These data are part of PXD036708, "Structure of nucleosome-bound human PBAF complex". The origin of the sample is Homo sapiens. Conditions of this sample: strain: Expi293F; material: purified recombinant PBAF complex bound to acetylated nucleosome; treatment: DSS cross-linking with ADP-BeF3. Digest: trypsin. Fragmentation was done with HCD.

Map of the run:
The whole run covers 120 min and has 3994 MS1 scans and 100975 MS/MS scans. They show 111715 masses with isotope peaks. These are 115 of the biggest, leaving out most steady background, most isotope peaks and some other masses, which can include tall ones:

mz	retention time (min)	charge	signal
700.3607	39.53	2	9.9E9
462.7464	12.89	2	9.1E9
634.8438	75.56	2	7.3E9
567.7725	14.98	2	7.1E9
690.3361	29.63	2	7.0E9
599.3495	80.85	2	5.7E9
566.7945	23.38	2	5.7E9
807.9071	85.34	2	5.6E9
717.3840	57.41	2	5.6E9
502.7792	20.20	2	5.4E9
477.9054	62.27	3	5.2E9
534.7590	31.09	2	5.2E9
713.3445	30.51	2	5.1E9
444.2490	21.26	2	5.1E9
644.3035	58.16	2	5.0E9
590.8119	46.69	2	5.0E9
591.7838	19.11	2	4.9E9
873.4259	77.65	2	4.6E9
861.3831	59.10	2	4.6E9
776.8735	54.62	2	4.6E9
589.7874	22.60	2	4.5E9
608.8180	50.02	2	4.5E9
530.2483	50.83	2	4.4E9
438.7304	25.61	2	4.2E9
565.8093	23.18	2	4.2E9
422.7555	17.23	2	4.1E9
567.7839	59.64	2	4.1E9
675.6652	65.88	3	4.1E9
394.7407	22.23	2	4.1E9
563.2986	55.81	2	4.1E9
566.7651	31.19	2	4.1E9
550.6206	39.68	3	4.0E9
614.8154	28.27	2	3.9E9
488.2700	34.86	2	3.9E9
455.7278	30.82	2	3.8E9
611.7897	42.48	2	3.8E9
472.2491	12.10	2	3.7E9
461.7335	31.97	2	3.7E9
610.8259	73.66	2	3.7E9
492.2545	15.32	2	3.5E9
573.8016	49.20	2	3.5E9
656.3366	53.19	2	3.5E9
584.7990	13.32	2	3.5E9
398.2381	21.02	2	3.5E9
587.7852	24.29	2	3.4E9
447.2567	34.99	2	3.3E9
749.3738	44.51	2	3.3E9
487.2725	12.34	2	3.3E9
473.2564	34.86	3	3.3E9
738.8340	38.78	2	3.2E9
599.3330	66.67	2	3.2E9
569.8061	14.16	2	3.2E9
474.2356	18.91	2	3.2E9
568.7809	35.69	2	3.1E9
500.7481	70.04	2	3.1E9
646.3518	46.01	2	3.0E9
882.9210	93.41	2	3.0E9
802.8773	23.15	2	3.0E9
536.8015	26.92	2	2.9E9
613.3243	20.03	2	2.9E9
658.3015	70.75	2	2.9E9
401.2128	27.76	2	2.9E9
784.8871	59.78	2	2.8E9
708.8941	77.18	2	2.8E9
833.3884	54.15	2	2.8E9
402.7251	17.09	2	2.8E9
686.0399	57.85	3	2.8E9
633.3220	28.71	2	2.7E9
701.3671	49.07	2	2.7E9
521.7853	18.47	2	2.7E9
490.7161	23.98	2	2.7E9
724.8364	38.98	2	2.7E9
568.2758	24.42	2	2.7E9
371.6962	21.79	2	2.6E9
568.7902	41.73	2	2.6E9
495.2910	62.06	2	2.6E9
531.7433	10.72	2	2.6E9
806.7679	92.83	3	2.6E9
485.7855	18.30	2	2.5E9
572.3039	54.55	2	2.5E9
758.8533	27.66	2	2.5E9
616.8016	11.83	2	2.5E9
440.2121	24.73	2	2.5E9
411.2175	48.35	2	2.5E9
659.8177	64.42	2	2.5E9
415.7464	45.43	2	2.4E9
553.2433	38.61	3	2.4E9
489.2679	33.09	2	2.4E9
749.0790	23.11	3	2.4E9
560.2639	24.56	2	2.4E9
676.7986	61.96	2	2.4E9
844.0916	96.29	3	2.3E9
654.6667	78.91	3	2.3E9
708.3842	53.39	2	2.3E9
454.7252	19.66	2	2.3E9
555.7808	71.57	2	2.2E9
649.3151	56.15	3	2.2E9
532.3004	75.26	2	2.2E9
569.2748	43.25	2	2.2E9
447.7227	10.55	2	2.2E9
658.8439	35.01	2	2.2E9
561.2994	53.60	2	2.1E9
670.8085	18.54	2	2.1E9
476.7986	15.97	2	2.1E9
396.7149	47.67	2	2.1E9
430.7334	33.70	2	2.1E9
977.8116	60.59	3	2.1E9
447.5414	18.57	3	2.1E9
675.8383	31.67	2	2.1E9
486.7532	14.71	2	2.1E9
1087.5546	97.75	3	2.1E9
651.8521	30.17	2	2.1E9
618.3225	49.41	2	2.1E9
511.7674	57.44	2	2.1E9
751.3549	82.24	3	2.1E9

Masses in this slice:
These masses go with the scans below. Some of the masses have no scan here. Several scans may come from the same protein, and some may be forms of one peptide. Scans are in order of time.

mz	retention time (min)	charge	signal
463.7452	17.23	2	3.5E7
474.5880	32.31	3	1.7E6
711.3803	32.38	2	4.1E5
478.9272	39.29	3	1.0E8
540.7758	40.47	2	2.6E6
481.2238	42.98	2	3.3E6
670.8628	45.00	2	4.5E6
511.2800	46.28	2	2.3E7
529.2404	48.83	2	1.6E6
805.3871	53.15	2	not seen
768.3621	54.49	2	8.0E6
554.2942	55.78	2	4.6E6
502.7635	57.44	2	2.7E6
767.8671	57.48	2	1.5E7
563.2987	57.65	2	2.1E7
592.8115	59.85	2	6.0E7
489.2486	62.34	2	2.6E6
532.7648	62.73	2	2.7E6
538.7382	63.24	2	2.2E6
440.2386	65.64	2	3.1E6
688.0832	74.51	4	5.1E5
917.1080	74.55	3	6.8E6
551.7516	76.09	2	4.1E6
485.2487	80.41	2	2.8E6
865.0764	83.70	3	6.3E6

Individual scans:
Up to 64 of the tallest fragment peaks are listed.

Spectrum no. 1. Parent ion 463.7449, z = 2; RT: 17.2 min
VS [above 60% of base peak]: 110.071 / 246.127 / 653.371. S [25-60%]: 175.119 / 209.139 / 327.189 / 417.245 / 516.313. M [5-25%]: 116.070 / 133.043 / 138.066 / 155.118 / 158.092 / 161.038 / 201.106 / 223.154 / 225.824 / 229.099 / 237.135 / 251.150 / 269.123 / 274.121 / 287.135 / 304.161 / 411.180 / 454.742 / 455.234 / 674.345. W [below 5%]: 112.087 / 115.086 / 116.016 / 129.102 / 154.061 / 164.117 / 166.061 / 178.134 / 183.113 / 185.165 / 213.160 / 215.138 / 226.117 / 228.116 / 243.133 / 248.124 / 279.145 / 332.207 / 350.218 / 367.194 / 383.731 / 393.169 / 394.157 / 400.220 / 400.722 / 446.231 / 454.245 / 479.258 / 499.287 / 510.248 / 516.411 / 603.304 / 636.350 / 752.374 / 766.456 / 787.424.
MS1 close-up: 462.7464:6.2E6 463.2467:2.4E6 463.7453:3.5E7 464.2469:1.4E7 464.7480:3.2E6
Likeliest peptide: C[+57.0215]IHVIER 99%
Source protein: SWI/SNF complex subunit SMARCC1 (SMARCC1, Q92922)
Interpreted peaks: 110.071 = Imm-H, 246.127 = a2, 653.371 = y5, 327.189 = y5^2+, 516.313 = y4, 175.119 = y1, 417.245 = y3, 209.139 = internal HV-CO, 411.180 = b3, 455.234 = precursor-NH3^2+, 133.043 = a1, 237.135 = internal HV, 454.742 = precursor-H2O^2+, 223.154 = internal IH-CO, 251.150 = internal IH, 304.161 = y2, 287.135 = y2-NH3, 158.092 = y1-NH3, 274.121 = b2, 510.248 = b4, 383.731 = y6^2+, 185.165 = internal VI-CO, 393.169 = b3-H2O, 350.218 = internal IHV, 112.087 = Imm-R-NH3, 243.133 = internal IE, 215.138 = internal IE-CO, 636.350 = y5-NH3, 752.374 = b6, 766.456 = y6, 400.220 = y3-NH3, 213.160 = internal VI, 499.287 = y4-NH3, 479.258 = internal HVIE

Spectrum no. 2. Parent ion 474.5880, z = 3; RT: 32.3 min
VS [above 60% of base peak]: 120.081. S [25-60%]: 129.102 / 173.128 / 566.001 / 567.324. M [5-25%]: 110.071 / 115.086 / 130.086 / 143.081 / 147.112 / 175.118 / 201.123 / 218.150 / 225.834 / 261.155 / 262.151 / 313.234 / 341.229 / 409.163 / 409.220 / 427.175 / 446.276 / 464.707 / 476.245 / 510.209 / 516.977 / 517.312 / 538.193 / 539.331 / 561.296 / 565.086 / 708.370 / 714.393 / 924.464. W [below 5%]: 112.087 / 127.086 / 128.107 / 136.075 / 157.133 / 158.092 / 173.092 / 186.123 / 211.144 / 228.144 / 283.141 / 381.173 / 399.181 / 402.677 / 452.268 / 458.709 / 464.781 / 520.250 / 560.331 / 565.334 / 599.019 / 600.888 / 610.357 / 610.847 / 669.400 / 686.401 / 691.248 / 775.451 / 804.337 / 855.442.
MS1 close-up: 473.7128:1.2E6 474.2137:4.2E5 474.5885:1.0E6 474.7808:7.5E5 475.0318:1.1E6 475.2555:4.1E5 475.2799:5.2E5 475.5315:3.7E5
Likeliest peptide: RALPEFFN[+0.9840]GKNK 98%
Source protein: SWI/SNF complex subunit SMARCC1 (SMARCC1, Q92922) (or a close relative)
Interpreted peaks: 120.081 = Imm-F, 129.102 = y1-H2O, 567.324 = b5, 341.229 = b3, 147.112 = y1, 130.086 = y1-NH3, 539.331 = a5, 714.393 = b6, 561.296 = y5, 313.234 = a3, 708.370 = y6, 261.155 = y2, 446.276 = y4, 686.401 = a6, 112.087 = Imm-R-NH3, 855.442 = y7, 228.144 = b2

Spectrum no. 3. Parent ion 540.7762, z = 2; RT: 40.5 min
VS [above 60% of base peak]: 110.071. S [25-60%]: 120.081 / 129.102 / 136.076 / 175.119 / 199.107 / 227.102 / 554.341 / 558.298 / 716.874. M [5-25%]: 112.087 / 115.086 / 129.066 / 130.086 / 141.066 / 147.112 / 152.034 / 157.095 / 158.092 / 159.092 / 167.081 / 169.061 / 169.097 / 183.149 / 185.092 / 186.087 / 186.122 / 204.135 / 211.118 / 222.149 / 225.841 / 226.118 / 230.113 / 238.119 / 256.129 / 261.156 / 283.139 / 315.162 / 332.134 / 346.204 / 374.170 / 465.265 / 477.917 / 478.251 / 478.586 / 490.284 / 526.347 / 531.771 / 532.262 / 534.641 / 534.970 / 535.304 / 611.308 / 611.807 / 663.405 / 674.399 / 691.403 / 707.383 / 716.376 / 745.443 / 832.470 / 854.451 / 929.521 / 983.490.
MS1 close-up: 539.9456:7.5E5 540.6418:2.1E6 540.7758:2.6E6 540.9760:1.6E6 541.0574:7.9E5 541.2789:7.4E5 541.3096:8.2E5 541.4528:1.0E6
Likeliest peptide: PEFFNGKNK 80%; else anything else 20%
Source protein: SWI/SNF complex subunit SMARCC1 (SMARCC1, Q92922) (or a close relative), if the peptide is right
Interpreted peaks: 129.102 = y1-H2O, 199.107 = a2, 227.102 = b2, 120.081 = Imm-F, 854.451 = y7, 147.112 = y1, 130.086 = y1-NH3, 261.156 = y2, 983.490 = y8, 707.383 = y6, 532.262 = precursor-NH3^2+, 374.170 = b3, 531.771 = precursor-H2O^2+

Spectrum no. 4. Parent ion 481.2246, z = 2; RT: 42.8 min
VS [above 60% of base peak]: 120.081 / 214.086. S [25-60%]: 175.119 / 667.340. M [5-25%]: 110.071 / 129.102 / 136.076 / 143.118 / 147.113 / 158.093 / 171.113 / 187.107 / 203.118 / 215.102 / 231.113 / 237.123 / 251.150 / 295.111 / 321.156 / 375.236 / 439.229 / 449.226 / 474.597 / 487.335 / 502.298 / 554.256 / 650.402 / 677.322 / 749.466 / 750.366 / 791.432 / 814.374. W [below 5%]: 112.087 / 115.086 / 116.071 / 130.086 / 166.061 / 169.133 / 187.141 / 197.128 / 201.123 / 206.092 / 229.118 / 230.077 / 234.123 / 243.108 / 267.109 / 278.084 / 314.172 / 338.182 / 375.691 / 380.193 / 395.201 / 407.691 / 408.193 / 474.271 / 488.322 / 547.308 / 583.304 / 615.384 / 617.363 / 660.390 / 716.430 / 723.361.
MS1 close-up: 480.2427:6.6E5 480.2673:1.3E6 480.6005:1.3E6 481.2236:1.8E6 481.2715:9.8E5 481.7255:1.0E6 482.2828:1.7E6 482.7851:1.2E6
Likeliest peptide: FM[+15.9949]IDTYR 99%
Source protein: SWI/SNF complex subunit SMARCC1 (SMARCC1, Q92922) (or a close relative)
Interpreted peaks: 120.081 = Imm-F, 667.340 = y5, 175.119 = y1, 554.256 = y4, 136.076 = Imm-Y, 295.111 = b2, 439.229 = y3, 449.226 = precursor-CH4SO^2+, 231.113 = b2-CH4SO, 814.374 = y6, 158.093 = y1-NH3, 321.156 = y2-NH3, 408.193 = b3, 407.691 = y6^2+, 338.182 = y2, 375.691 = y6-CH4SO^2+, 229.118 = internal ID, 112.087 = Imm-R-NH3, 201.123 = internal ID-CO

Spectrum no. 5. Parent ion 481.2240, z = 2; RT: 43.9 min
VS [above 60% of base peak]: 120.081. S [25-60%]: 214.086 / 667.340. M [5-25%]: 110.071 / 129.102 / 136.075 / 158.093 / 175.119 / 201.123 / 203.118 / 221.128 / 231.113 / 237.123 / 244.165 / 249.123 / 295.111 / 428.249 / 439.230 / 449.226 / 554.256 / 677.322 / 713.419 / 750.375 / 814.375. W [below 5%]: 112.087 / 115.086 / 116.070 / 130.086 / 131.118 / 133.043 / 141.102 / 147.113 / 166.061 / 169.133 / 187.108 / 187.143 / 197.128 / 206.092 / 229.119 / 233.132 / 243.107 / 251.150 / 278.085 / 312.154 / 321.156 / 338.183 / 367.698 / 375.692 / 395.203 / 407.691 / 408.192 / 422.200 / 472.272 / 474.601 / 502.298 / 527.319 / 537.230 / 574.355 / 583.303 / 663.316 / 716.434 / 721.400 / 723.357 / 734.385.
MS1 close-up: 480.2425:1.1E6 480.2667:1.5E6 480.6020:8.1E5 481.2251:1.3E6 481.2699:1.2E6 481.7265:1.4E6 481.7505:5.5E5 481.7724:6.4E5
Same precursor as scan 4. Recurring here: that scan's b3, y1, y2, y3, y4, y5, y6 and y6^2+.
Likeliest peptide: FM[+15.9949]IDTYR 99%
Source protein: SWI/SNF complex subunit SMARCC1 (SMARCC1, Q92922) (or a close relative)
Interpreted peaks: 120.081 = Imm-F, 667.340 = y5, 439.230 = y3, 554.256 = y4, 175.119 = y1, 295.111 = b2, 449.226 = precursor-CH4SO^2+, 136.075 = Imm-Y, 750.375 = y6-CH4SO, 231.113 = b2-CH4SO, 201.123 = internal ID-CO, 158.093 = y1-NH3, 814.375 = y6, 321.156 = y2-NH3, 229.119 = internal ID, 338.183 = y2, 375.692 = y6-CH4SO^2+, 408.192 = b3, 407.691 = y6^2+, 112.087 = Imm-R-NH3, 422.200 = y3-NH3, 537.230 = y4-NH3

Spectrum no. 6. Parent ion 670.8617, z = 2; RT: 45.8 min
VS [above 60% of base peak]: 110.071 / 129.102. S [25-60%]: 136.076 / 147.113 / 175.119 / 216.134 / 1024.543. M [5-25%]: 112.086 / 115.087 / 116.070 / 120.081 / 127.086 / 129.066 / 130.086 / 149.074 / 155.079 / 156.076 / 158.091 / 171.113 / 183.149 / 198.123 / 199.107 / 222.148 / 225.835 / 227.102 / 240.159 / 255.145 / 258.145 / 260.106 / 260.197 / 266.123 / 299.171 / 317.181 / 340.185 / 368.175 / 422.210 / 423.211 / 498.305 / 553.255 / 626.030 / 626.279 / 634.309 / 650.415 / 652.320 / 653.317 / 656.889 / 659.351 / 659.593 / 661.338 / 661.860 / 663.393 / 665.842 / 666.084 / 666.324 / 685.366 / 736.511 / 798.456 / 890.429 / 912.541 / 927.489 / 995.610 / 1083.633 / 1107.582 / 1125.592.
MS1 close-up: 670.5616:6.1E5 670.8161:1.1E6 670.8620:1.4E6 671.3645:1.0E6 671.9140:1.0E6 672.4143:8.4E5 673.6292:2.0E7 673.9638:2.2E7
Likeliest peptide: SKTPEIYLAYR 99%
Source protein: SWI/SNF complex subunit SMARCC1 (SMARCC1, Q92922) (or a close relative)
Interpreted peaks: 1024.543 = y8, 175.119 = y1, 216.134 = b2, 136.076 = Imm-Y, 661.860 = precursor-H2O^2+, 317.181 = b3, 1125.592 = y9, 199.107 = b2-NH3, 685.366 = y5, 798.456 = y6, 927.489 = y7, 112.086 = Imm-R-NH3, 198.123 = b2-H2O, 340.185 = internal PEI, 1107.582 = y9-H2O, 158.091 = y1-NH3, 299.171 = b3-H2O

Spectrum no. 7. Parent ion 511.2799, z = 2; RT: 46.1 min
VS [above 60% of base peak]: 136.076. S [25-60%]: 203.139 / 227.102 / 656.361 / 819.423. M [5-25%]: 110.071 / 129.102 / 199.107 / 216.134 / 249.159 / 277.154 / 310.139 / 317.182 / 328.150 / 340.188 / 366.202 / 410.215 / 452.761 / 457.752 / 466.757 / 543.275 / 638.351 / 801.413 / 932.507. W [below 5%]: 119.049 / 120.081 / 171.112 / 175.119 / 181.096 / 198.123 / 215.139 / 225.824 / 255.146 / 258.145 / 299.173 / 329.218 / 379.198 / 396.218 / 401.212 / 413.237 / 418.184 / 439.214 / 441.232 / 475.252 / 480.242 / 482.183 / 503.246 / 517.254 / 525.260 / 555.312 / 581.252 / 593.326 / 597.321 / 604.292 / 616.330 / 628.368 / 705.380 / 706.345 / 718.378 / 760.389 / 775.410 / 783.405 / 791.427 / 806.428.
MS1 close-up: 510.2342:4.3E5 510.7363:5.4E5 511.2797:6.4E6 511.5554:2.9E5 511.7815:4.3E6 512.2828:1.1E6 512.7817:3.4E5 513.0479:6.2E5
Compared with scan 6, the neutral mass is about 319.16 Da lighter. Recurring here: that scan's b2 and b3. Shifted by that mass: scan 6's y5 to 366.202 (y3 here), y8 to 705.380 (y6 here), y9 to 806.428 (y7 here).
Likeliest peptide: SKTPEIYLA 99%
Source protein: SWI/SNF complex subunit SMARCC1 (SMARCC1, Q92922) (or a close relative)
Interpreted peaks: 136.076 = Imm-Y, 819.423 = b7, 203.139 = y2, 227.102 = internal PE, 656.361 = b6, 216.134 = b2, 410.215 = b7^2+, 801.413 = b7-H2O, 638.351 = b6-H2O, 466.757 = b8^2+, 249.159 = internal IY-CO, 340.188 = internal PEI, 277.154 = internal IY, 199.107 = b2-NH3, 328.150 = internal TPE, 932.507 = b8, 317.182 = b3, 543.275 = b5, 366.202 = y3, 457.752 = b8-H2O^2+, 310.139 = internal TPE-H2O, 806.428 = y7, 441.232 = internal TPEI, 616.330 = internal PEIYL, 503.246 = internal PEIY, 705.380 = y6, 401.212 = b7-H2O^2+, 198.123 = b2-H2O, 791.427 = a7, 299.173 = b3-H2O, 628.368 = a6

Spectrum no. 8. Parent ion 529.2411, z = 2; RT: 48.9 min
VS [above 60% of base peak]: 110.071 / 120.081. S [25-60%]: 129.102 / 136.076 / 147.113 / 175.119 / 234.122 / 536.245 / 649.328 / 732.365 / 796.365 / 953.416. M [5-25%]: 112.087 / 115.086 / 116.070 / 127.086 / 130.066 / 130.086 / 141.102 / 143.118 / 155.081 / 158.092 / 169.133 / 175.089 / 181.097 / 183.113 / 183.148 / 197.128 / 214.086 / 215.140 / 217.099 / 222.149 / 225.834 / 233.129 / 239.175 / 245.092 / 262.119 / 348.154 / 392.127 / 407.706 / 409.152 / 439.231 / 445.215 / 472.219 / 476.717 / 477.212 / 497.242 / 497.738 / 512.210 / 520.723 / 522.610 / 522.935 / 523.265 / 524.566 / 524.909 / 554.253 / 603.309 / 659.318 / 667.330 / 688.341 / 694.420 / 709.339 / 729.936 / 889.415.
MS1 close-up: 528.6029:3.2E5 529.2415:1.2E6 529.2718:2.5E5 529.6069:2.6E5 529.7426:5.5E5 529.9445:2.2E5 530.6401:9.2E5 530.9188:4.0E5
Likeliest peptide: NFM[+15.9949]ID[-18.0106]TYR 85%; else NFM[+15.9949]IDT[-18.0106]YR 5%
Source protein: SWI/SNF complex subunit SMARCC1 (SMARCC1, Q92922) (or a close relative)
Interpreted peaks, taking the likeliest candidate: 120.081 = Imm-F, 136.076 = Imm-Y, 649.328 = y5, 175.119 = y1, 234.122 = a2, 796.365 = y6, 732.365 = y6-CH4SO, 536.245 = y4, 472.219 = y7^2+, 158.092 = y1-NH3, 262.119 = b2, 245.092 = b2-NH3, 112.087 = Imm-R-NH3, 392.127 = b3-NH3, 497.242 = precursor-CH4SO^2+, 409.152 = b3, 439.231 = y3, 520.723 = precursor-NH3^2+

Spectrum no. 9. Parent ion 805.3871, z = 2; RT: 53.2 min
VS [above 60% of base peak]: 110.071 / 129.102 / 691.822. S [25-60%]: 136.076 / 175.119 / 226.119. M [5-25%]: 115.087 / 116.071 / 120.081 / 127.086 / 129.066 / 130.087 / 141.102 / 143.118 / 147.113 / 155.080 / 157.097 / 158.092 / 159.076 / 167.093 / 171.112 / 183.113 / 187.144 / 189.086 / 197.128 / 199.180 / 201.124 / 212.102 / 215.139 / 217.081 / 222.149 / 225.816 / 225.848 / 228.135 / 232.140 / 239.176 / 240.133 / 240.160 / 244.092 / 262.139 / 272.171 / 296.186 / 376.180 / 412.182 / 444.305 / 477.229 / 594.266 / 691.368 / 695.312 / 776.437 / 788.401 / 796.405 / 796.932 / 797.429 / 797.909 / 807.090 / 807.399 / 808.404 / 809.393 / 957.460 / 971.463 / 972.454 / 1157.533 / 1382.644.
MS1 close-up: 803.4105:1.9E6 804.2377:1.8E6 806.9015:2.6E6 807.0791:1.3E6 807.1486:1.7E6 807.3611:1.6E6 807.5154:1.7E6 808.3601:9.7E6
Likeliest peptide: LNPQE[+57.0215]YLTSTAC[+57.0215]R 90%
Source protein: SWI/SNF complex subunit SMARCC1 (SMARCC1, Q92922) (or a close relative)
Interpreted peaks: 691.822 = y11^2+, 136.076 = Imm-Y, 175.119 = y1, 971.463 = y8, 808.404 = y7, 695.312 = y6, 477.229 = y8-H2O^2+, 1157.533 = y9, 1382.644 = y11, 412.182 = internal PQE[+57.0215], 228.135 = b2, 594.266 = y5, 158.092 = y1-NH3

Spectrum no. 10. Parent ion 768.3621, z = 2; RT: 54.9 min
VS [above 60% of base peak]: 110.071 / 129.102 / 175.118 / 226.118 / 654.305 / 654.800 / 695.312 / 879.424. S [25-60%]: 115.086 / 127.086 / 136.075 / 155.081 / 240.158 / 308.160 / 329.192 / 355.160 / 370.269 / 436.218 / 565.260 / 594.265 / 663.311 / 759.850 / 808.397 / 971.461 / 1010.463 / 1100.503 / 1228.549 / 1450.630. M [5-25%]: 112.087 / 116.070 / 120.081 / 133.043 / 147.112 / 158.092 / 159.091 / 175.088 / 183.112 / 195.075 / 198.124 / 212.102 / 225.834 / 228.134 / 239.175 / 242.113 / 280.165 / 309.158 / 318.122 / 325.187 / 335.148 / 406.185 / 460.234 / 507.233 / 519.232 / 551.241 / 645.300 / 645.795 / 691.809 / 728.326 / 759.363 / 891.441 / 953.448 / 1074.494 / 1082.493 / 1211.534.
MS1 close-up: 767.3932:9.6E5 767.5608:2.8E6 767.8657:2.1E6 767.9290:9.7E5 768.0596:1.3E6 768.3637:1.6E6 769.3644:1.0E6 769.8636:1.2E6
Relative to scan 9, this peptide measures about 74.05 Da lighter. Shared peaks include that scan's b2, y1, y5, y6, y7 and y8. Shifted by that mass, divided by the ion's charge: scan 9's y11^2+ to 654.800.
Likeliest peptide: LNPQ[-17.0265]EYLTSTAC[+57.0215]R 70%; else anything else 30%
Source protein: SWI/SNF complex subunit SMARCC1 (SMARCC1, Q92922) (or a close relative), if the peptide is right
Interpreted peaks: 654.800 = y11^2+, 175.118 = y1, 695.312 = y6, 808.397 = y7, 308.160 = b3-NH3, 136.075 = Imm-Y, 971.461 = y8, 594.265 = y5, 565.260 = b5, 436.218 = b4, 1100.503 = y9, 759.850 = precursor-NH3^2+, 1211.534 = y10, 1082.493 = y9-H2O, 728.326 = b6, 318.122 = y2-NH3, 645.795 = y11-H2O^2+, 507.233 = y4, 158.092 = y1-NH3, 228.134 = b2, 953.448 = y8-H2O, 406.185 = y3, 335.148 = y2, 212.102 = internal NP, 325.187 = b3, 112.087 = Imm-R-NH3, 133.043 = Imm-C(cam)

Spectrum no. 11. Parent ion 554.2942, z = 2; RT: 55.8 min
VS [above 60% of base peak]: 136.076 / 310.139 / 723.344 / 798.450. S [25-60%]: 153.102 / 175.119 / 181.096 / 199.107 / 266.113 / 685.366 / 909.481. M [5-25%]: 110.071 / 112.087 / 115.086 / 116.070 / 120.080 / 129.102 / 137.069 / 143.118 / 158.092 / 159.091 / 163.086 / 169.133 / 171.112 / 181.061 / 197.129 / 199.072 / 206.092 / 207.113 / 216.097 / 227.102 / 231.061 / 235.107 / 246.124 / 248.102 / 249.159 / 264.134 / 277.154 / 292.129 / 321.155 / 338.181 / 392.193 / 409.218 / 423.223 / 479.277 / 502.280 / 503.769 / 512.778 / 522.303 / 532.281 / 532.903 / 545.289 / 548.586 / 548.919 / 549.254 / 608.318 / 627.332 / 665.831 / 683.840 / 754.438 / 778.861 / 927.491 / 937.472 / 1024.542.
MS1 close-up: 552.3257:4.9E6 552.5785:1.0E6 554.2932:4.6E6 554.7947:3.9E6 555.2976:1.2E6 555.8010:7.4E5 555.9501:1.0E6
Relative to scan 6, this peptide measures about 233.13 Da lighter. Recurring here: scan 6's y1, y5, y6, y7 and y8.
Likeliest peptide: T[-18.0106]PEIYLAYR 85%; else anything else 15%
Source protein: SWI/SNF complex subunit SMARCC1 (SMARCC1, Q92922) (or a close relative)
Interpreted peaks: 310.139 = b3, 798.450 = y6, 136.076 = Imm-Y, 175.119 = y1, 909.481 = y7-H2O, 685.366 = y5, 153.102 = a2, 199.107 = internal PE-CO, 181.096 = b2, 277.154 = internal IY, 158.092 = y1-NH3, 545.289 = precursor-H2O^2+, 522.303 = y4, 249.159 = internal IY-CO, 292.129 = b3-H2O, 927.491 = y7, 409.218 = y3, 321.155 = y2-NH3, 1024.542 = y8, 112.087 = Imm-R-NH3, 227.102 = internal PE, 503.769 = y8-H2O^2+, 423.223 = b4, 207.113 = internal AY-CO, 338.181 = y2, 512.778 = y8^2+, 392.193 = y3-NH3, 163.086 = b2-H2O, 235.107 = internal AY

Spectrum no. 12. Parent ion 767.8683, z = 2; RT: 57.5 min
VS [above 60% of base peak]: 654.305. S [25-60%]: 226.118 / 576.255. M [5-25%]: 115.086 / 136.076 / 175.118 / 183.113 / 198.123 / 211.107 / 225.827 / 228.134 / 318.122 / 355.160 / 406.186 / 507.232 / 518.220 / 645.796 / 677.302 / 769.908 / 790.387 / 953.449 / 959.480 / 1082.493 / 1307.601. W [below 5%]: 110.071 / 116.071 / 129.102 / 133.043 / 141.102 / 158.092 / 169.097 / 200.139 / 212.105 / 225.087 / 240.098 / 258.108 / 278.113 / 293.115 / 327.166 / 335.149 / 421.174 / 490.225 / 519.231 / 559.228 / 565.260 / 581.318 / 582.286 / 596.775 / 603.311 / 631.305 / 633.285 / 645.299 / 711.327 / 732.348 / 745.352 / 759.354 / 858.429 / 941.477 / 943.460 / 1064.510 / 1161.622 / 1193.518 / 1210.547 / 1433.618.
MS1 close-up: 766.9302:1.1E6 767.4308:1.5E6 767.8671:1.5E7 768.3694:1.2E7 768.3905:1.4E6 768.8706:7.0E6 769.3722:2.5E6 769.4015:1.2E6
Relative to scan 9, this peptide measures about 75.04 Da lighter. The peaks in common include scan 9's b2 and y1. Moved by the same mass, divided by the ion's charge: that scan's y9 to 1082.493, y11 to 1307.601, y11^2+ to 654.305.
Likeliest peptide: LNPQEYLTS[-18.0106]TAC[+57.0215]R 85%; else anything else 15%
Source protein: SWI/SNF complex subunit SMARCC1 (SMARCC1, Q92922) (or a close relative)
Interpreted peaks: 654.305 = y11^2+, 576.255 = y5, 226.118 = internal PQ, 677.302 = y6, 953.449 = y8, 355.160 = internal PQE, 1082.493 = y9, 1307.601 = y11, 790.387 = y7, 228.134 = b2, 136.076 = Imm-Y, 175.118 = y1, 507.232 = y4, 198.123 = internal PQ-CO, 318.122 = y2-NH3, 645.796 = y11-NH3^2+, 518.220 = internal PQEY, 959.480 = b8, 406.186 = y3, 211.107 = b2-NH3, 1210.547 = y10, 133.043 = Imm-C(cam), 158.092 = y1-NH3, 858.429 = b7, 258.108 = internal QE, 200.139 = a2, 559.228 = y5-NH3, 759.354 = precursor-NH3^2+, 631.305 = internal PQEYL, 745.352 = b6, 1193.518 = y10-NH3, 293.115 = internal EY, 711.327 = y12^2+, 582.286 = b5, 421.174 = internal QEY, 941.477 = b8-H2O, 212.105 = internal NP, 565.260 = b5-NH3, 335.149 = y2, 645.299 = y11-H2O^2+, 240.098 = internal QE-H2O, 596.775 = y10-H2O^2+

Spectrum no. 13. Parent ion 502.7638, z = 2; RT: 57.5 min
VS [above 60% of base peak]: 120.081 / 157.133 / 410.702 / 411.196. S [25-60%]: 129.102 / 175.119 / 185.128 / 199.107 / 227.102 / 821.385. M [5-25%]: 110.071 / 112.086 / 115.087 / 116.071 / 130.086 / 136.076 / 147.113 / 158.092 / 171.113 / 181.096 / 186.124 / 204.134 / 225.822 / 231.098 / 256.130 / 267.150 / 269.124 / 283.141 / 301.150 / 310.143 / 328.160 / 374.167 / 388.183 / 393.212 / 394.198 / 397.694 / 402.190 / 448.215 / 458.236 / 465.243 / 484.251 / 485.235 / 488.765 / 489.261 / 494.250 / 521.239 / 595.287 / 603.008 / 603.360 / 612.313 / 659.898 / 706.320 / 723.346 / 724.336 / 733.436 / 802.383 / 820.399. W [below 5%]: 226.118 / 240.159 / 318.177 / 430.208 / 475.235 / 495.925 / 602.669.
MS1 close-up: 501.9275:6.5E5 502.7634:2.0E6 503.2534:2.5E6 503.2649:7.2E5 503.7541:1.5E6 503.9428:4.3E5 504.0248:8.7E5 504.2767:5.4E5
Likeliest peptide: ALPE[-18.0106]FFNGK 90%
Source protein: SWI/SNF complex subunit SMARCC1 (SMARCC1, Q92922) (or a close relative)
Interpreted peaks: 157.133 = a2, 120.081 = Imm-F, 410.702 = y7^2+, 129.102 = y1-H2O, 185.128 = b2, 204.134 = y2, 595.287 = y5-NH3, 301.150 = y3-NH3, 147.113 = y1, 130.086 = y1-NH3, 820.399 = y7, 448.215 = y4-NH3, 494.250 = precursor-NH3^2+, 802.383 = y7-H2O, 723.346 = y6, 393.212 = b4, 402.190 = y7-NH3^2+, 458.236 = y8-H2O^2+, 186.124 = y2-H2O, 465.243 = y4, 612.313 = y5, 706.320 = y6-NH3, 318.177 = y3

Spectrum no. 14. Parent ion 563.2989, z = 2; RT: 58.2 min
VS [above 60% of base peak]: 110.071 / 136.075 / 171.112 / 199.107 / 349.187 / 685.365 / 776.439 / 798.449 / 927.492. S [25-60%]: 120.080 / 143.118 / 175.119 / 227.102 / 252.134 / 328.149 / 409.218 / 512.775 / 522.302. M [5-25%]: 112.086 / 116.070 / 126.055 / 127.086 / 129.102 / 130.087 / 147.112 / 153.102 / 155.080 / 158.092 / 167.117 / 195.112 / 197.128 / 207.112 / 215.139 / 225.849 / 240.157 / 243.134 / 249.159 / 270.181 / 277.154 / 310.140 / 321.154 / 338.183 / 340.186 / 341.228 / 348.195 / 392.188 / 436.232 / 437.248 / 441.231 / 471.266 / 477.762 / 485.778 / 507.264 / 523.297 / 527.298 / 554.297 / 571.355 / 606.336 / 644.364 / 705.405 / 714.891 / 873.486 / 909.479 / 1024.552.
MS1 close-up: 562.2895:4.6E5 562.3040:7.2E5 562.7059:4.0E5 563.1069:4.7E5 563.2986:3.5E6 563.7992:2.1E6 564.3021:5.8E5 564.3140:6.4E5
Against scan 11, this peptide measures about 18.01 Da heavier. Recurring here: that scan's y2, y3, y4, y5, y6, y7, y8 and y8^2+. Moved by the same mass: that scan's b2 to 199.107, b3 to 328.149, b4 to 441.231.
Likeliest peptide: TPEIYLAYR 99%
Source protein: SWI/SNF complex subunit SMARCC1 (SMARCC1, Q92922) (or a close relative)
Interpreted peaks: 685.365 = y5, 199.107 = b2, 136.075 = Imm-Y, 171.112 = a2, 927.492 = y7, 798.449 = y6, 227.102 = internal PE, 175.119 = y1, 512.775 = y8^2+, 328.149 = b3, 522.302 = y4, 409.218 = y3, 249.159 = internal IY-CO, 277.154 = internal IY, 215.139 = internal EI-CO, 321.154 = y2-NH3, 158.092 = y1-NH3, 441.231 = b4, 340.186 = internal PEI, 554.297 = precursor-H2O^2+, 338.183 = y2, 1024.552 = y8, 243.134 = internal EI, 112.086 = Imm-R-NH3, 310.140 = b3-H2O, 909.479 = y7-H2O, 392.188 = y3-NH3

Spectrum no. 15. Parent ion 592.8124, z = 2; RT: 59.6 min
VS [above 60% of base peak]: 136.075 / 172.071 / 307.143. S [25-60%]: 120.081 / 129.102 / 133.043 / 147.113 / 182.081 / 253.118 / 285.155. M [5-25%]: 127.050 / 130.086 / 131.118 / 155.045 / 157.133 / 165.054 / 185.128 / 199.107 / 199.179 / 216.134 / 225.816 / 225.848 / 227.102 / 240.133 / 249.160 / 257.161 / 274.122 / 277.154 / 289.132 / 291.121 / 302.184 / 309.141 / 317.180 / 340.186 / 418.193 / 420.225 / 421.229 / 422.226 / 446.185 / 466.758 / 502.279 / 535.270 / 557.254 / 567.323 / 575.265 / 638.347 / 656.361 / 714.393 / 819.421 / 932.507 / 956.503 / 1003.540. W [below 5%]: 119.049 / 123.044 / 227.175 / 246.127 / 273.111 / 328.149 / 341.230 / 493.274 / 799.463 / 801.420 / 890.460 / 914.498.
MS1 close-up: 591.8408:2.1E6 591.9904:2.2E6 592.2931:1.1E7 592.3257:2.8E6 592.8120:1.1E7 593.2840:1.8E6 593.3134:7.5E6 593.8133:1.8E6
Against scan 7, the neutral mass is about 163.07 Da heavier. Recurring here: that scan's b2, b3, b6, b7, b8 and b8^2+.
Likeliest peptide: SKTPEIYLAY 99%
Source protein: SWI/SNF complex subunit SMARCC1 (SMARCC1, Q92922) (or a close relative)
Interpreted peaks: 136.075 = Imm-Y, 182.081 = y1, 253.118 = y2, 216.134 = b2, 932.507 = b8, 1003.540 = b9, 819.421 = b7, 656.361 = b6, 199.107 = b2-NH3, 502.279 = b9^2+, 340.186 = internal PEI, 466.758 = b8^2+, 317.180 = b3, 638.347 = b6-H2O, 801.420 = b7-H2O, 914.498 = b8-H2O, 493.274 = b9-H2O^2+, 328.149 = internal TPE

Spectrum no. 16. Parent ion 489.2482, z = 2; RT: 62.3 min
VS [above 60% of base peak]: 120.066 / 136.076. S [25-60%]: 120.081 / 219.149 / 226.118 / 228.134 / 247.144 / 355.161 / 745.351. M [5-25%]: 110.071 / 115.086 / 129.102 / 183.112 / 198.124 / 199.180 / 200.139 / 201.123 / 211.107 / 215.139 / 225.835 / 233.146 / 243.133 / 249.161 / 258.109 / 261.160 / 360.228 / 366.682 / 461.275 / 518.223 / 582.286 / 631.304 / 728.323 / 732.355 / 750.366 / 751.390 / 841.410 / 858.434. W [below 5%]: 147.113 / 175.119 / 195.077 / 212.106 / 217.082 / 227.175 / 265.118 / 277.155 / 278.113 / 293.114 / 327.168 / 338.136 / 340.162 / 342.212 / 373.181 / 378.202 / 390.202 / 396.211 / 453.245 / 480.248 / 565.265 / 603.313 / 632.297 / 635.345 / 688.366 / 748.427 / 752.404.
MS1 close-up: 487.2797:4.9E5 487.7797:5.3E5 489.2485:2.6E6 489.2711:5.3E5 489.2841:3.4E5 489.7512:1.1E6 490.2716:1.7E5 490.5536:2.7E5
Against scan 12, this peptide measures about 557.24 Da lighter. The peaks in common include scan 12's b2, b5, b6 and b7. Shifted by that mass: scan 12's y6 to 120.066 (y1 here), y8 to 396.211 (y3 here), y11 to 750.366 (y6 here).
Likeliest peptide: LNPQEYLT 98%
Source protein: SWI/SNF complex subunit SMARCC1 (SMARCC1, Q92922) (or a close relative)
Interpreted peaks: 120.066 = y1, 136.076 = Imm-Y, 355.161 = internal PQE, 226.118 = internal PQ, 745.351 = b6, 228.134 = b2, 518.223 = internal PQEY, 732.355 = y6-H2O, 582.286 = b5, 858.434 = b7, 211.107 = b2-NH3, 198.124 = internal PQ-CO, 631.304 = internal PQEYL, 215.139 = y2-H2O, 200.139 = a2, 728.323 = b6-NH3, 258.109 = internal QE, 841.410 = b7-NH3, 249.161 = internal YL-CO, 750.366 = y6, 277.155 = internal YL, 378.202 = y3-H2O, 480.248 = precursor-H2O^2+, 293.114 = internal EY, 340.162 = internal NPQ, 453.245 = b4, 265.118 = internal EY-CO, 565.265 = b5-NH3, 396.211 = y3

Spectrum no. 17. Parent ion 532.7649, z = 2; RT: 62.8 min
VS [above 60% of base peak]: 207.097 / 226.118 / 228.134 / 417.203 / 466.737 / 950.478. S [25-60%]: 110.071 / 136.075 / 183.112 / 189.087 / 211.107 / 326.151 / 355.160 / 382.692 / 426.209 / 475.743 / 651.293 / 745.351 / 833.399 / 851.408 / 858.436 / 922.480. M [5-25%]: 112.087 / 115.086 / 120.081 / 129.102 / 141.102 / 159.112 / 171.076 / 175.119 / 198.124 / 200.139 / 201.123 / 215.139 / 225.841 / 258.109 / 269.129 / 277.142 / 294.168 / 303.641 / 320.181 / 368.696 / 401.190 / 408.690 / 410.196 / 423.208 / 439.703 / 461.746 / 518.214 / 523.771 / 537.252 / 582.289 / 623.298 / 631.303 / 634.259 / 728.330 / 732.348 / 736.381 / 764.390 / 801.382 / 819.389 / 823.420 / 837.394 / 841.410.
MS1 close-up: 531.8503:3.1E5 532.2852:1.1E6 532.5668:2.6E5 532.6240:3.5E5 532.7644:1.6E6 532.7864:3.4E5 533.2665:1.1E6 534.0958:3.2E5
Against scan 16, this peptide measures about 87.03 Da heavier. Shared peaks include that scan's b2, b5, b6 and b7. Moved by the same mass: scan 16's y1 to 207.097 (y2 here), y6 to 837.394 (y7 here).
Likeliest peptide: LNPQEYLTS 95%
Source protein: SWI/SNF complex subunit SMARCC1 (SMARCC1, Q92922) (or a close relative)
Interpreted peaks: 207.097 = y2, 228.134 = b2, 136.075 = Imm-Y, 355.160 = internal PQE, 858.436 = b7, 745.351 = b6, 189.087 = y2-H2O, 211.107 = b2-NH3, 837.394 = y7, 819.389 = y7-H2O, 582.289 = b5, 200.139 = a2, 841.410 = b7-NH3, 728.330 = b6-NH3, 320.181 = y3

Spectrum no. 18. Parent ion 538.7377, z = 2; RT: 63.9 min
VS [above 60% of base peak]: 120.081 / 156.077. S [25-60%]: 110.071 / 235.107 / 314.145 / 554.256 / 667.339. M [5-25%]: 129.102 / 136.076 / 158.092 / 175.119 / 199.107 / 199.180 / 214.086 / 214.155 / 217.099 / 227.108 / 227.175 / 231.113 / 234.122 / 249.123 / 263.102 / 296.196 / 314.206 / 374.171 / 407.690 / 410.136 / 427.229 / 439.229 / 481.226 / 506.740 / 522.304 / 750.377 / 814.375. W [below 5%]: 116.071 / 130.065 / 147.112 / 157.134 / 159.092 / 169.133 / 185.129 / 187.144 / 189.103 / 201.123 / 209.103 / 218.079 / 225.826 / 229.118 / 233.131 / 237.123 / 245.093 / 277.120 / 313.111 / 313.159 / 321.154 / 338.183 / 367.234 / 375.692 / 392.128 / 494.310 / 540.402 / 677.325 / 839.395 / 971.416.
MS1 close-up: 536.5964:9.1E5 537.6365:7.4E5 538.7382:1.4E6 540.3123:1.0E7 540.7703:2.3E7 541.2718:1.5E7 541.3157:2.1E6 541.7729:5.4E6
Relative to scan 4, the neutral mass is about 115.03 Da heavier. Recurring here: scan 4's y1, y2, y3, y4, y5, y6 and y6^2+. Moved by the same mass: scan 4's b2 to 410.136 (b3 here).
Likeliest peptide: N[+0.9840]FM[+15.9949]IDTYR 99%
Source protein: SWI/SNF complex subunit SMARCC1 (SMARCC1, Q92922) (or a close relative)
Interpreted peaks: 120.081 = Imm-F, 235.107 = a2, 667.339 = y5, 554.256 = y4, 263.102 = b2, 136.076 = Imm-Y, 175.119 = y1, 814.375 = y6, 439.229 = y3, 750.377 = y6-CH4SO, 410.136 = b3, 407.690 = y6^2+, 506.740 = precursor-CH4SO^2+, 481.226 = y7^2+, 158.092 = y1-NH3, 375.692 = y6-CH4SO^2+, 321.154 = y2-NH3, 201.123 = internal ID-CO, 338.183 = y2, 392.128 = b3-H2O, 229.118 = internal ID, 245.093 = b2-H2O

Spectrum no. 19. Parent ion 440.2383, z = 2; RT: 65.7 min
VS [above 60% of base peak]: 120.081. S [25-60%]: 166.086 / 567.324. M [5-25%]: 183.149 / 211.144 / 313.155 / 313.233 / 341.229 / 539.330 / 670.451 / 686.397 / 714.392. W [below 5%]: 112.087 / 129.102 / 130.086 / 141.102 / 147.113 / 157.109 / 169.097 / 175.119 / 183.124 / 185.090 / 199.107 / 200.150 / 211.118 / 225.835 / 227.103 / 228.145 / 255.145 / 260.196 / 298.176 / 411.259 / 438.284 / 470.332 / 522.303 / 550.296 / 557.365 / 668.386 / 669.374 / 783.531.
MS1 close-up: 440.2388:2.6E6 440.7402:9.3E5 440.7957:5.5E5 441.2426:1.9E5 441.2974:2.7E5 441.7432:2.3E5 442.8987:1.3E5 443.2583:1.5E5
Against scan 2, the neutral mass is about 542.28 Da lighter. Shared peaks include that scan's b2, b3, b5 and b6. Shifted by that mass: that scan's y6 to 166.086 (y1 here), y7 to 313.155 (y2 here).
Likeliest peptide: RALPEFF 95%
Source protein: SWI/SNF complex subunit SMARCC1 (SMARCC1, Q92922) (or a close relative)
Interpreted peaks: 120.081 = Imm-F, 567.324 = b5, 166.086 = y1, 714.392 = b6, 539.330 = a5, 341.229 = b3, 183.149 = internal LP-CO, 313.155 = y2, 211.144 = internal LP, 686.397 = a6, 313.233 = a3, 211.118 = b2-NH3, 227.103 = internal PE, 199.107 = internal PE-CO, 228.145 = b2, 112.087 = Imm-R-NH3, 200.150 = a2, 550.296 = b5-NH3, 438.284 = b4

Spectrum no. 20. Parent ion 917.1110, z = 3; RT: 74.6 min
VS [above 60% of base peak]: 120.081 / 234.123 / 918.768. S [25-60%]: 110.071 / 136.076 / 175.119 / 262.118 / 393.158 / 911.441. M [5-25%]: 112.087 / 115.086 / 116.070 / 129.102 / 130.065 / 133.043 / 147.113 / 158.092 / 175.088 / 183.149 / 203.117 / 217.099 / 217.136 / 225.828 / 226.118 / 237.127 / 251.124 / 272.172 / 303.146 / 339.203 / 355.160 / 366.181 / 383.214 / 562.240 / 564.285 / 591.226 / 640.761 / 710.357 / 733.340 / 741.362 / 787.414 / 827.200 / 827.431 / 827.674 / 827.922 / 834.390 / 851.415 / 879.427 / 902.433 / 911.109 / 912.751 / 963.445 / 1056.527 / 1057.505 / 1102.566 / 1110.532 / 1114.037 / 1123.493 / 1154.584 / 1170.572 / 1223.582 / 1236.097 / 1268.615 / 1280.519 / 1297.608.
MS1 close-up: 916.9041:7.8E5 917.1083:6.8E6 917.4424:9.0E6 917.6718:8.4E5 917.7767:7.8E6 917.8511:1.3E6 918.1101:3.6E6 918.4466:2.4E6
Likeliest peptide: NFMIDTYRLNPQEYLTSTAC[+57.0215]RR 90%
Source protein: SWI/SNF complex subunit SMARCC1 (SMARCC1, Q92922) (or a close relative)
Interpreted peaks: 234.123 = a2, 120.081 = Imm-F, 175.119 = y1, 262.118 = b2, 136.076 = Imm-Y, 393.158 = b3, 911.441 = precursor-NH3^3+, 226.118 = internal PQ, 112.087 = Imm-R-NH3, 834.390 = y7-NH3, 355.160 = internal PQE, 1114.037 = y18-NH3^2+, 1170.572 = y19-NH3^2+, 564.285 = y9^2+, 1268.615 = b10, 1236.097 = y20-NH3^2+, 741.362 = y12^2+, 158.092 = y1-NH3, 1056.527 = y17-NH3^2+, 733.340 = y6-NH3, 911.109 = precursor-H2O^3+, 133.043 = Imm-C(cam), 851.415 = y7, 1110.532 = y9-NH3

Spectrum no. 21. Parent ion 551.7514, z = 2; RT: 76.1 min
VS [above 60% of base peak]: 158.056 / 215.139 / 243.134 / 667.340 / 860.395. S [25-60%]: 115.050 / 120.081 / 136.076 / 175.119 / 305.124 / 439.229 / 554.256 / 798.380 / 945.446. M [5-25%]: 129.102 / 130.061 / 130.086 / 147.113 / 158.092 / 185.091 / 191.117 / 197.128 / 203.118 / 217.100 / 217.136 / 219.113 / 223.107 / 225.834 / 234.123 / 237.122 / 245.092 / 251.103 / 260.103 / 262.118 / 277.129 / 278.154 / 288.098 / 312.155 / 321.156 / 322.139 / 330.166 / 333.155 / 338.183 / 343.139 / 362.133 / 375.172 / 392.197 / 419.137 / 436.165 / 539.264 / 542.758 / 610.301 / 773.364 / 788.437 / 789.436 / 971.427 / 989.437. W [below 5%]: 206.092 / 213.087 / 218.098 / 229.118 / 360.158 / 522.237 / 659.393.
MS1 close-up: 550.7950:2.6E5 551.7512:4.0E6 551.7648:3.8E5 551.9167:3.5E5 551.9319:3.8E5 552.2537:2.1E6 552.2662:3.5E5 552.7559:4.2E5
Relative to scan 18, the neutral mass is about 26.03 Da heavier. The peaks in common include scan 18's y1, y2, y3, y4 and y5. Shifted by that mass: that scan's b3 to 436.165.
Likeliest peptide: [+43.0058]-NFMIDTYR 85%; else anything else 15%
Source protein: SWI/SNF complex subunit SMARCC1 (SMARCC1, Q92922) (or a close relative)
Interpreted peaks: 667.340 = y5, 158.056 = b1, 120.081 = Imm-F, 798.380 = y6, 554.256 = y4, 305.124 = b2, 136.076 = Imm-Y, 439.229 = y3, 945.446 = y7, 175.119 = y1, 392.197 = internal FMI, 436.165 = b3, 330.166 = internal IDT, 130.061 = a1, 158.092 = y1-NH3, 277.129 = a2, 321.156 = y2-NH3, 312.155 = internal IDT-H2O, 419.137 = b3-NH3, 288.098 = b2-NH3, 338.183 = y2, 229.118 = internal ID, 360.158 = internal MID

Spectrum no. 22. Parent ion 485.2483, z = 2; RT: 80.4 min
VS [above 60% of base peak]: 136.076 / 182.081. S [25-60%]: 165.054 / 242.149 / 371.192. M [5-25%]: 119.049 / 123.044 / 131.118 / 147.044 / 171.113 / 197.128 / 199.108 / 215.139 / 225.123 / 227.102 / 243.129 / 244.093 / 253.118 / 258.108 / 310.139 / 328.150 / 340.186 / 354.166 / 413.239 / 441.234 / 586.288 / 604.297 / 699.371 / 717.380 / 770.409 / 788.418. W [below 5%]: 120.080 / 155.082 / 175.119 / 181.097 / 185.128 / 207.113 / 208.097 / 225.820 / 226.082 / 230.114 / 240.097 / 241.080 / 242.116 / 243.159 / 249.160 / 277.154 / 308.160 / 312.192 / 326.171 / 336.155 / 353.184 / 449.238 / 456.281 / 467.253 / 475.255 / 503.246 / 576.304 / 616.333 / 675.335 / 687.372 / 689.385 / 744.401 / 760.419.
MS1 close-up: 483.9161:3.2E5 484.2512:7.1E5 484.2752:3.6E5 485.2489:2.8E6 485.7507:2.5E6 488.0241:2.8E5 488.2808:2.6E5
Compared with scan 14, this peptide measures about 156.10 Da lighter. Recurring here: scan 14's b2, b3 and b4. Shifted by that mass: scan 14's y2 to 182.081 (y1 here), y3 to 253.118 (y2 here).
Likeliest peptide: TPEIYLAY 99%
Source protein: SWI/SNF complex subunit SMARCC1 (SMARCC1, Q92922) (or a close relative)
Interpreted peaks: 182.081 = y1, 136.076 = Imm-Y, 227.102 = internal PE, 328.150 = b3, 253.118 = y2, 717.380 = b6, 199.108 = b2, 788.418 = b7, 340.186 = internal PEI, 604.297 = b5, 441.234 = b4, 770.409 = b7-H2O, 586.288 = b5-H2O, 171.113 = a2, 413.239 = a4, 310.139 = b3-H2O, 699.371 = b6-H2O, 689.385 = a6, 277.154 = internal IY, 503.246 = internal PEIY, 249.160 = internal IY-CO, 576.304 = a5, 181.097 = b2-H2O, 760.419 = a7, 616.333 = internal PEIYL, 687.372 = internal PEIYLA, 185.128 = internal LA

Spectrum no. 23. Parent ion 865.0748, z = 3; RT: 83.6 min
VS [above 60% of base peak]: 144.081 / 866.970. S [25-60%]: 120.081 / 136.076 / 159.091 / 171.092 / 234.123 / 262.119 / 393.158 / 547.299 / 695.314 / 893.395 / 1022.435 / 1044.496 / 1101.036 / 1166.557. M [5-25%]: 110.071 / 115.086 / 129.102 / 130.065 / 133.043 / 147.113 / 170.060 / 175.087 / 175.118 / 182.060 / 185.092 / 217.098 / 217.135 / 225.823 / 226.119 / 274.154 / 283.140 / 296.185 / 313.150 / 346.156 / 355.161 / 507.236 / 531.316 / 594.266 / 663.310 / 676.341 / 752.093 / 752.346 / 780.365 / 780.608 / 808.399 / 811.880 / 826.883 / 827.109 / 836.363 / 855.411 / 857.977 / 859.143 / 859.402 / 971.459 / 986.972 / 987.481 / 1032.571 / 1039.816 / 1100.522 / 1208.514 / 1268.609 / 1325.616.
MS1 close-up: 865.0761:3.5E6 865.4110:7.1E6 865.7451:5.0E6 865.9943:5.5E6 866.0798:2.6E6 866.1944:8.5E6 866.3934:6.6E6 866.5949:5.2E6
Compared with scan 20, this peptide measures about 156.11 Da lighter. Shared peaks include that scan's b2, b3, b10 and y1. Shifted by that mass, divided by the ion's charge: scan 20's y7 to 695.314 (y6 here), y12^2+ to 663.310 (y11^2+ here).
Likeliest peptide: NFMIDTYRLNPQEYLTSTAC[+57.0215]R 99%
Source protein: SWI/SNF complex subunit SMARCC1 (SMARCC1, Q92922) (or a close relative)
Interpreted peaks: 234.123 = a2, 120.081 = Imm-F, 262.119 = b2, 1101.036 = y18^2+, 1044.496 = y17^2+, 547.299 = internal YRLN, 695.314 = y6, 1166.557 = y19^2+, 393.158 = b3, 136.076 = Imm-Y, 175.118 = y1, 859.402 = precursor-NH3^3+, 987.481 = y16^2+ isotope, 1268.609 = b10, 663.310 = y11^2+, 971.459 = y8, 594.266 = y5, 808.399 = y7, 133.043 = Imm-C(cam), 986.972 = y16^2+, 1325.616 = y11, 355.161 = internal PQE, 507.236 = y4, 811.880 = b13^2+

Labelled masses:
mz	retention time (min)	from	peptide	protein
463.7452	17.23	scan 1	C[+57.0215]IHVIER	SMARCC1
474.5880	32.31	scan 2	RALPEFFN[+0.9840]GKNK	SMARCC1 (or a close relative)
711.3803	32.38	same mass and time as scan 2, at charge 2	RALPEFFN[+0.9840]GKNK	SMARCC1 (or a close relative)
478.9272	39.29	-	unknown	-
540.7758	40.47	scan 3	PEFFNGKNK (uncertain)	SMARCC1 (or a close relative), if the peptide is right
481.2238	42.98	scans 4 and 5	FM[+15.9949]IDTYR	SMARCC1 (or a close relative)
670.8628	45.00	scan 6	SKTPEIYLAYR	SMARCC1 (or a close relative)
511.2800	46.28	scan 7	SKTPEIYLA	SMARCC1 (or a close relative)
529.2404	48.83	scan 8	NFM[+15.9949]ID[-18.0106]TYR (site uncertain)	SMARCC1 (or a close relative)
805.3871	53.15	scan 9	LNPQE[+57.0215]YLTSTAC[+57.0215]R	SMARCC1 (or a close relative)
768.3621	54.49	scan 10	LNPQ[-17.0265]EYLTSTAC[+57.0215]R (uncertain)	SMARCC1 (or a close relative), if the peptide is right
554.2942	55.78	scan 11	T[-18.0106]PEIYLAYR	SMARCC1 (or a close relative)
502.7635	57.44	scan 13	ALPE[-18.0106]FFNGK	SMARCC1 (or a close relative)
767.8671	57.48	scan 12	LNPQEYLTS[-18.0106]TAC[+57.0215]R	SMARCC1 (or a close relative)
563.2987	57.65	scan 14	TPEIYLAYR	SMARCC1 (or a close relative)
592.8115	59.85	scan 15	SKTPEIYLAY	SMARCC1 (or a close relative)
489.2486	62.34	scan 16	LNPQEYLT	SMARCC1 (or a close relative)
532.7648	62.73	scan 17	LNPQEYLTS	SMARCC1 (or a close relative)
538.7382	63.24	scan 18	N[+0.9840]FM[+15.9949]IDTYR	SMARCC1 (or a close relative)
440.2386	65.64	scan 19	RALPEFF	SMARCC1 (or a close relative)
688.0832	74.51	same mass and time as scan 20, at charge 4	NFMIDTYRLNPQEYLTSTAC[+57.0215]RR	SMARCC1 (or a close relative)
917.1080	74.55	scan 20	NFMIDTYRLNPQEYLTSTAC[+57.0215]RR	SMARCC1 (or a close relative)
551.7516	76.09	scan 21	[+43.0058]-NFMIDTYR	SMARCC1 (or a close relative)
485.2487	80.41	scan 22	TPEIYLAY	SMARCC1 (or a close relative)
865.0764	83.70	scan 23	NFMIDTYRLNPQEYLTSTAC[+57.0215]R	SMARCC1 (or a close relative)

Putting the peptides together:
- Scans 1, 2, 4, 5, 6, 7, 8, 9, 11, 12, 13, 14, 15, 16, 17, 18, 19, 20, 21, 22 and 23: 16 peptides of SWI/SNF complex subunit SMARCC1 (SMARCC1, Q92922). These scans cover residues 462-513 of its 1105 residues. 15 of the peptides could also come from a close relative. Scans 3 and 10 may belong here too.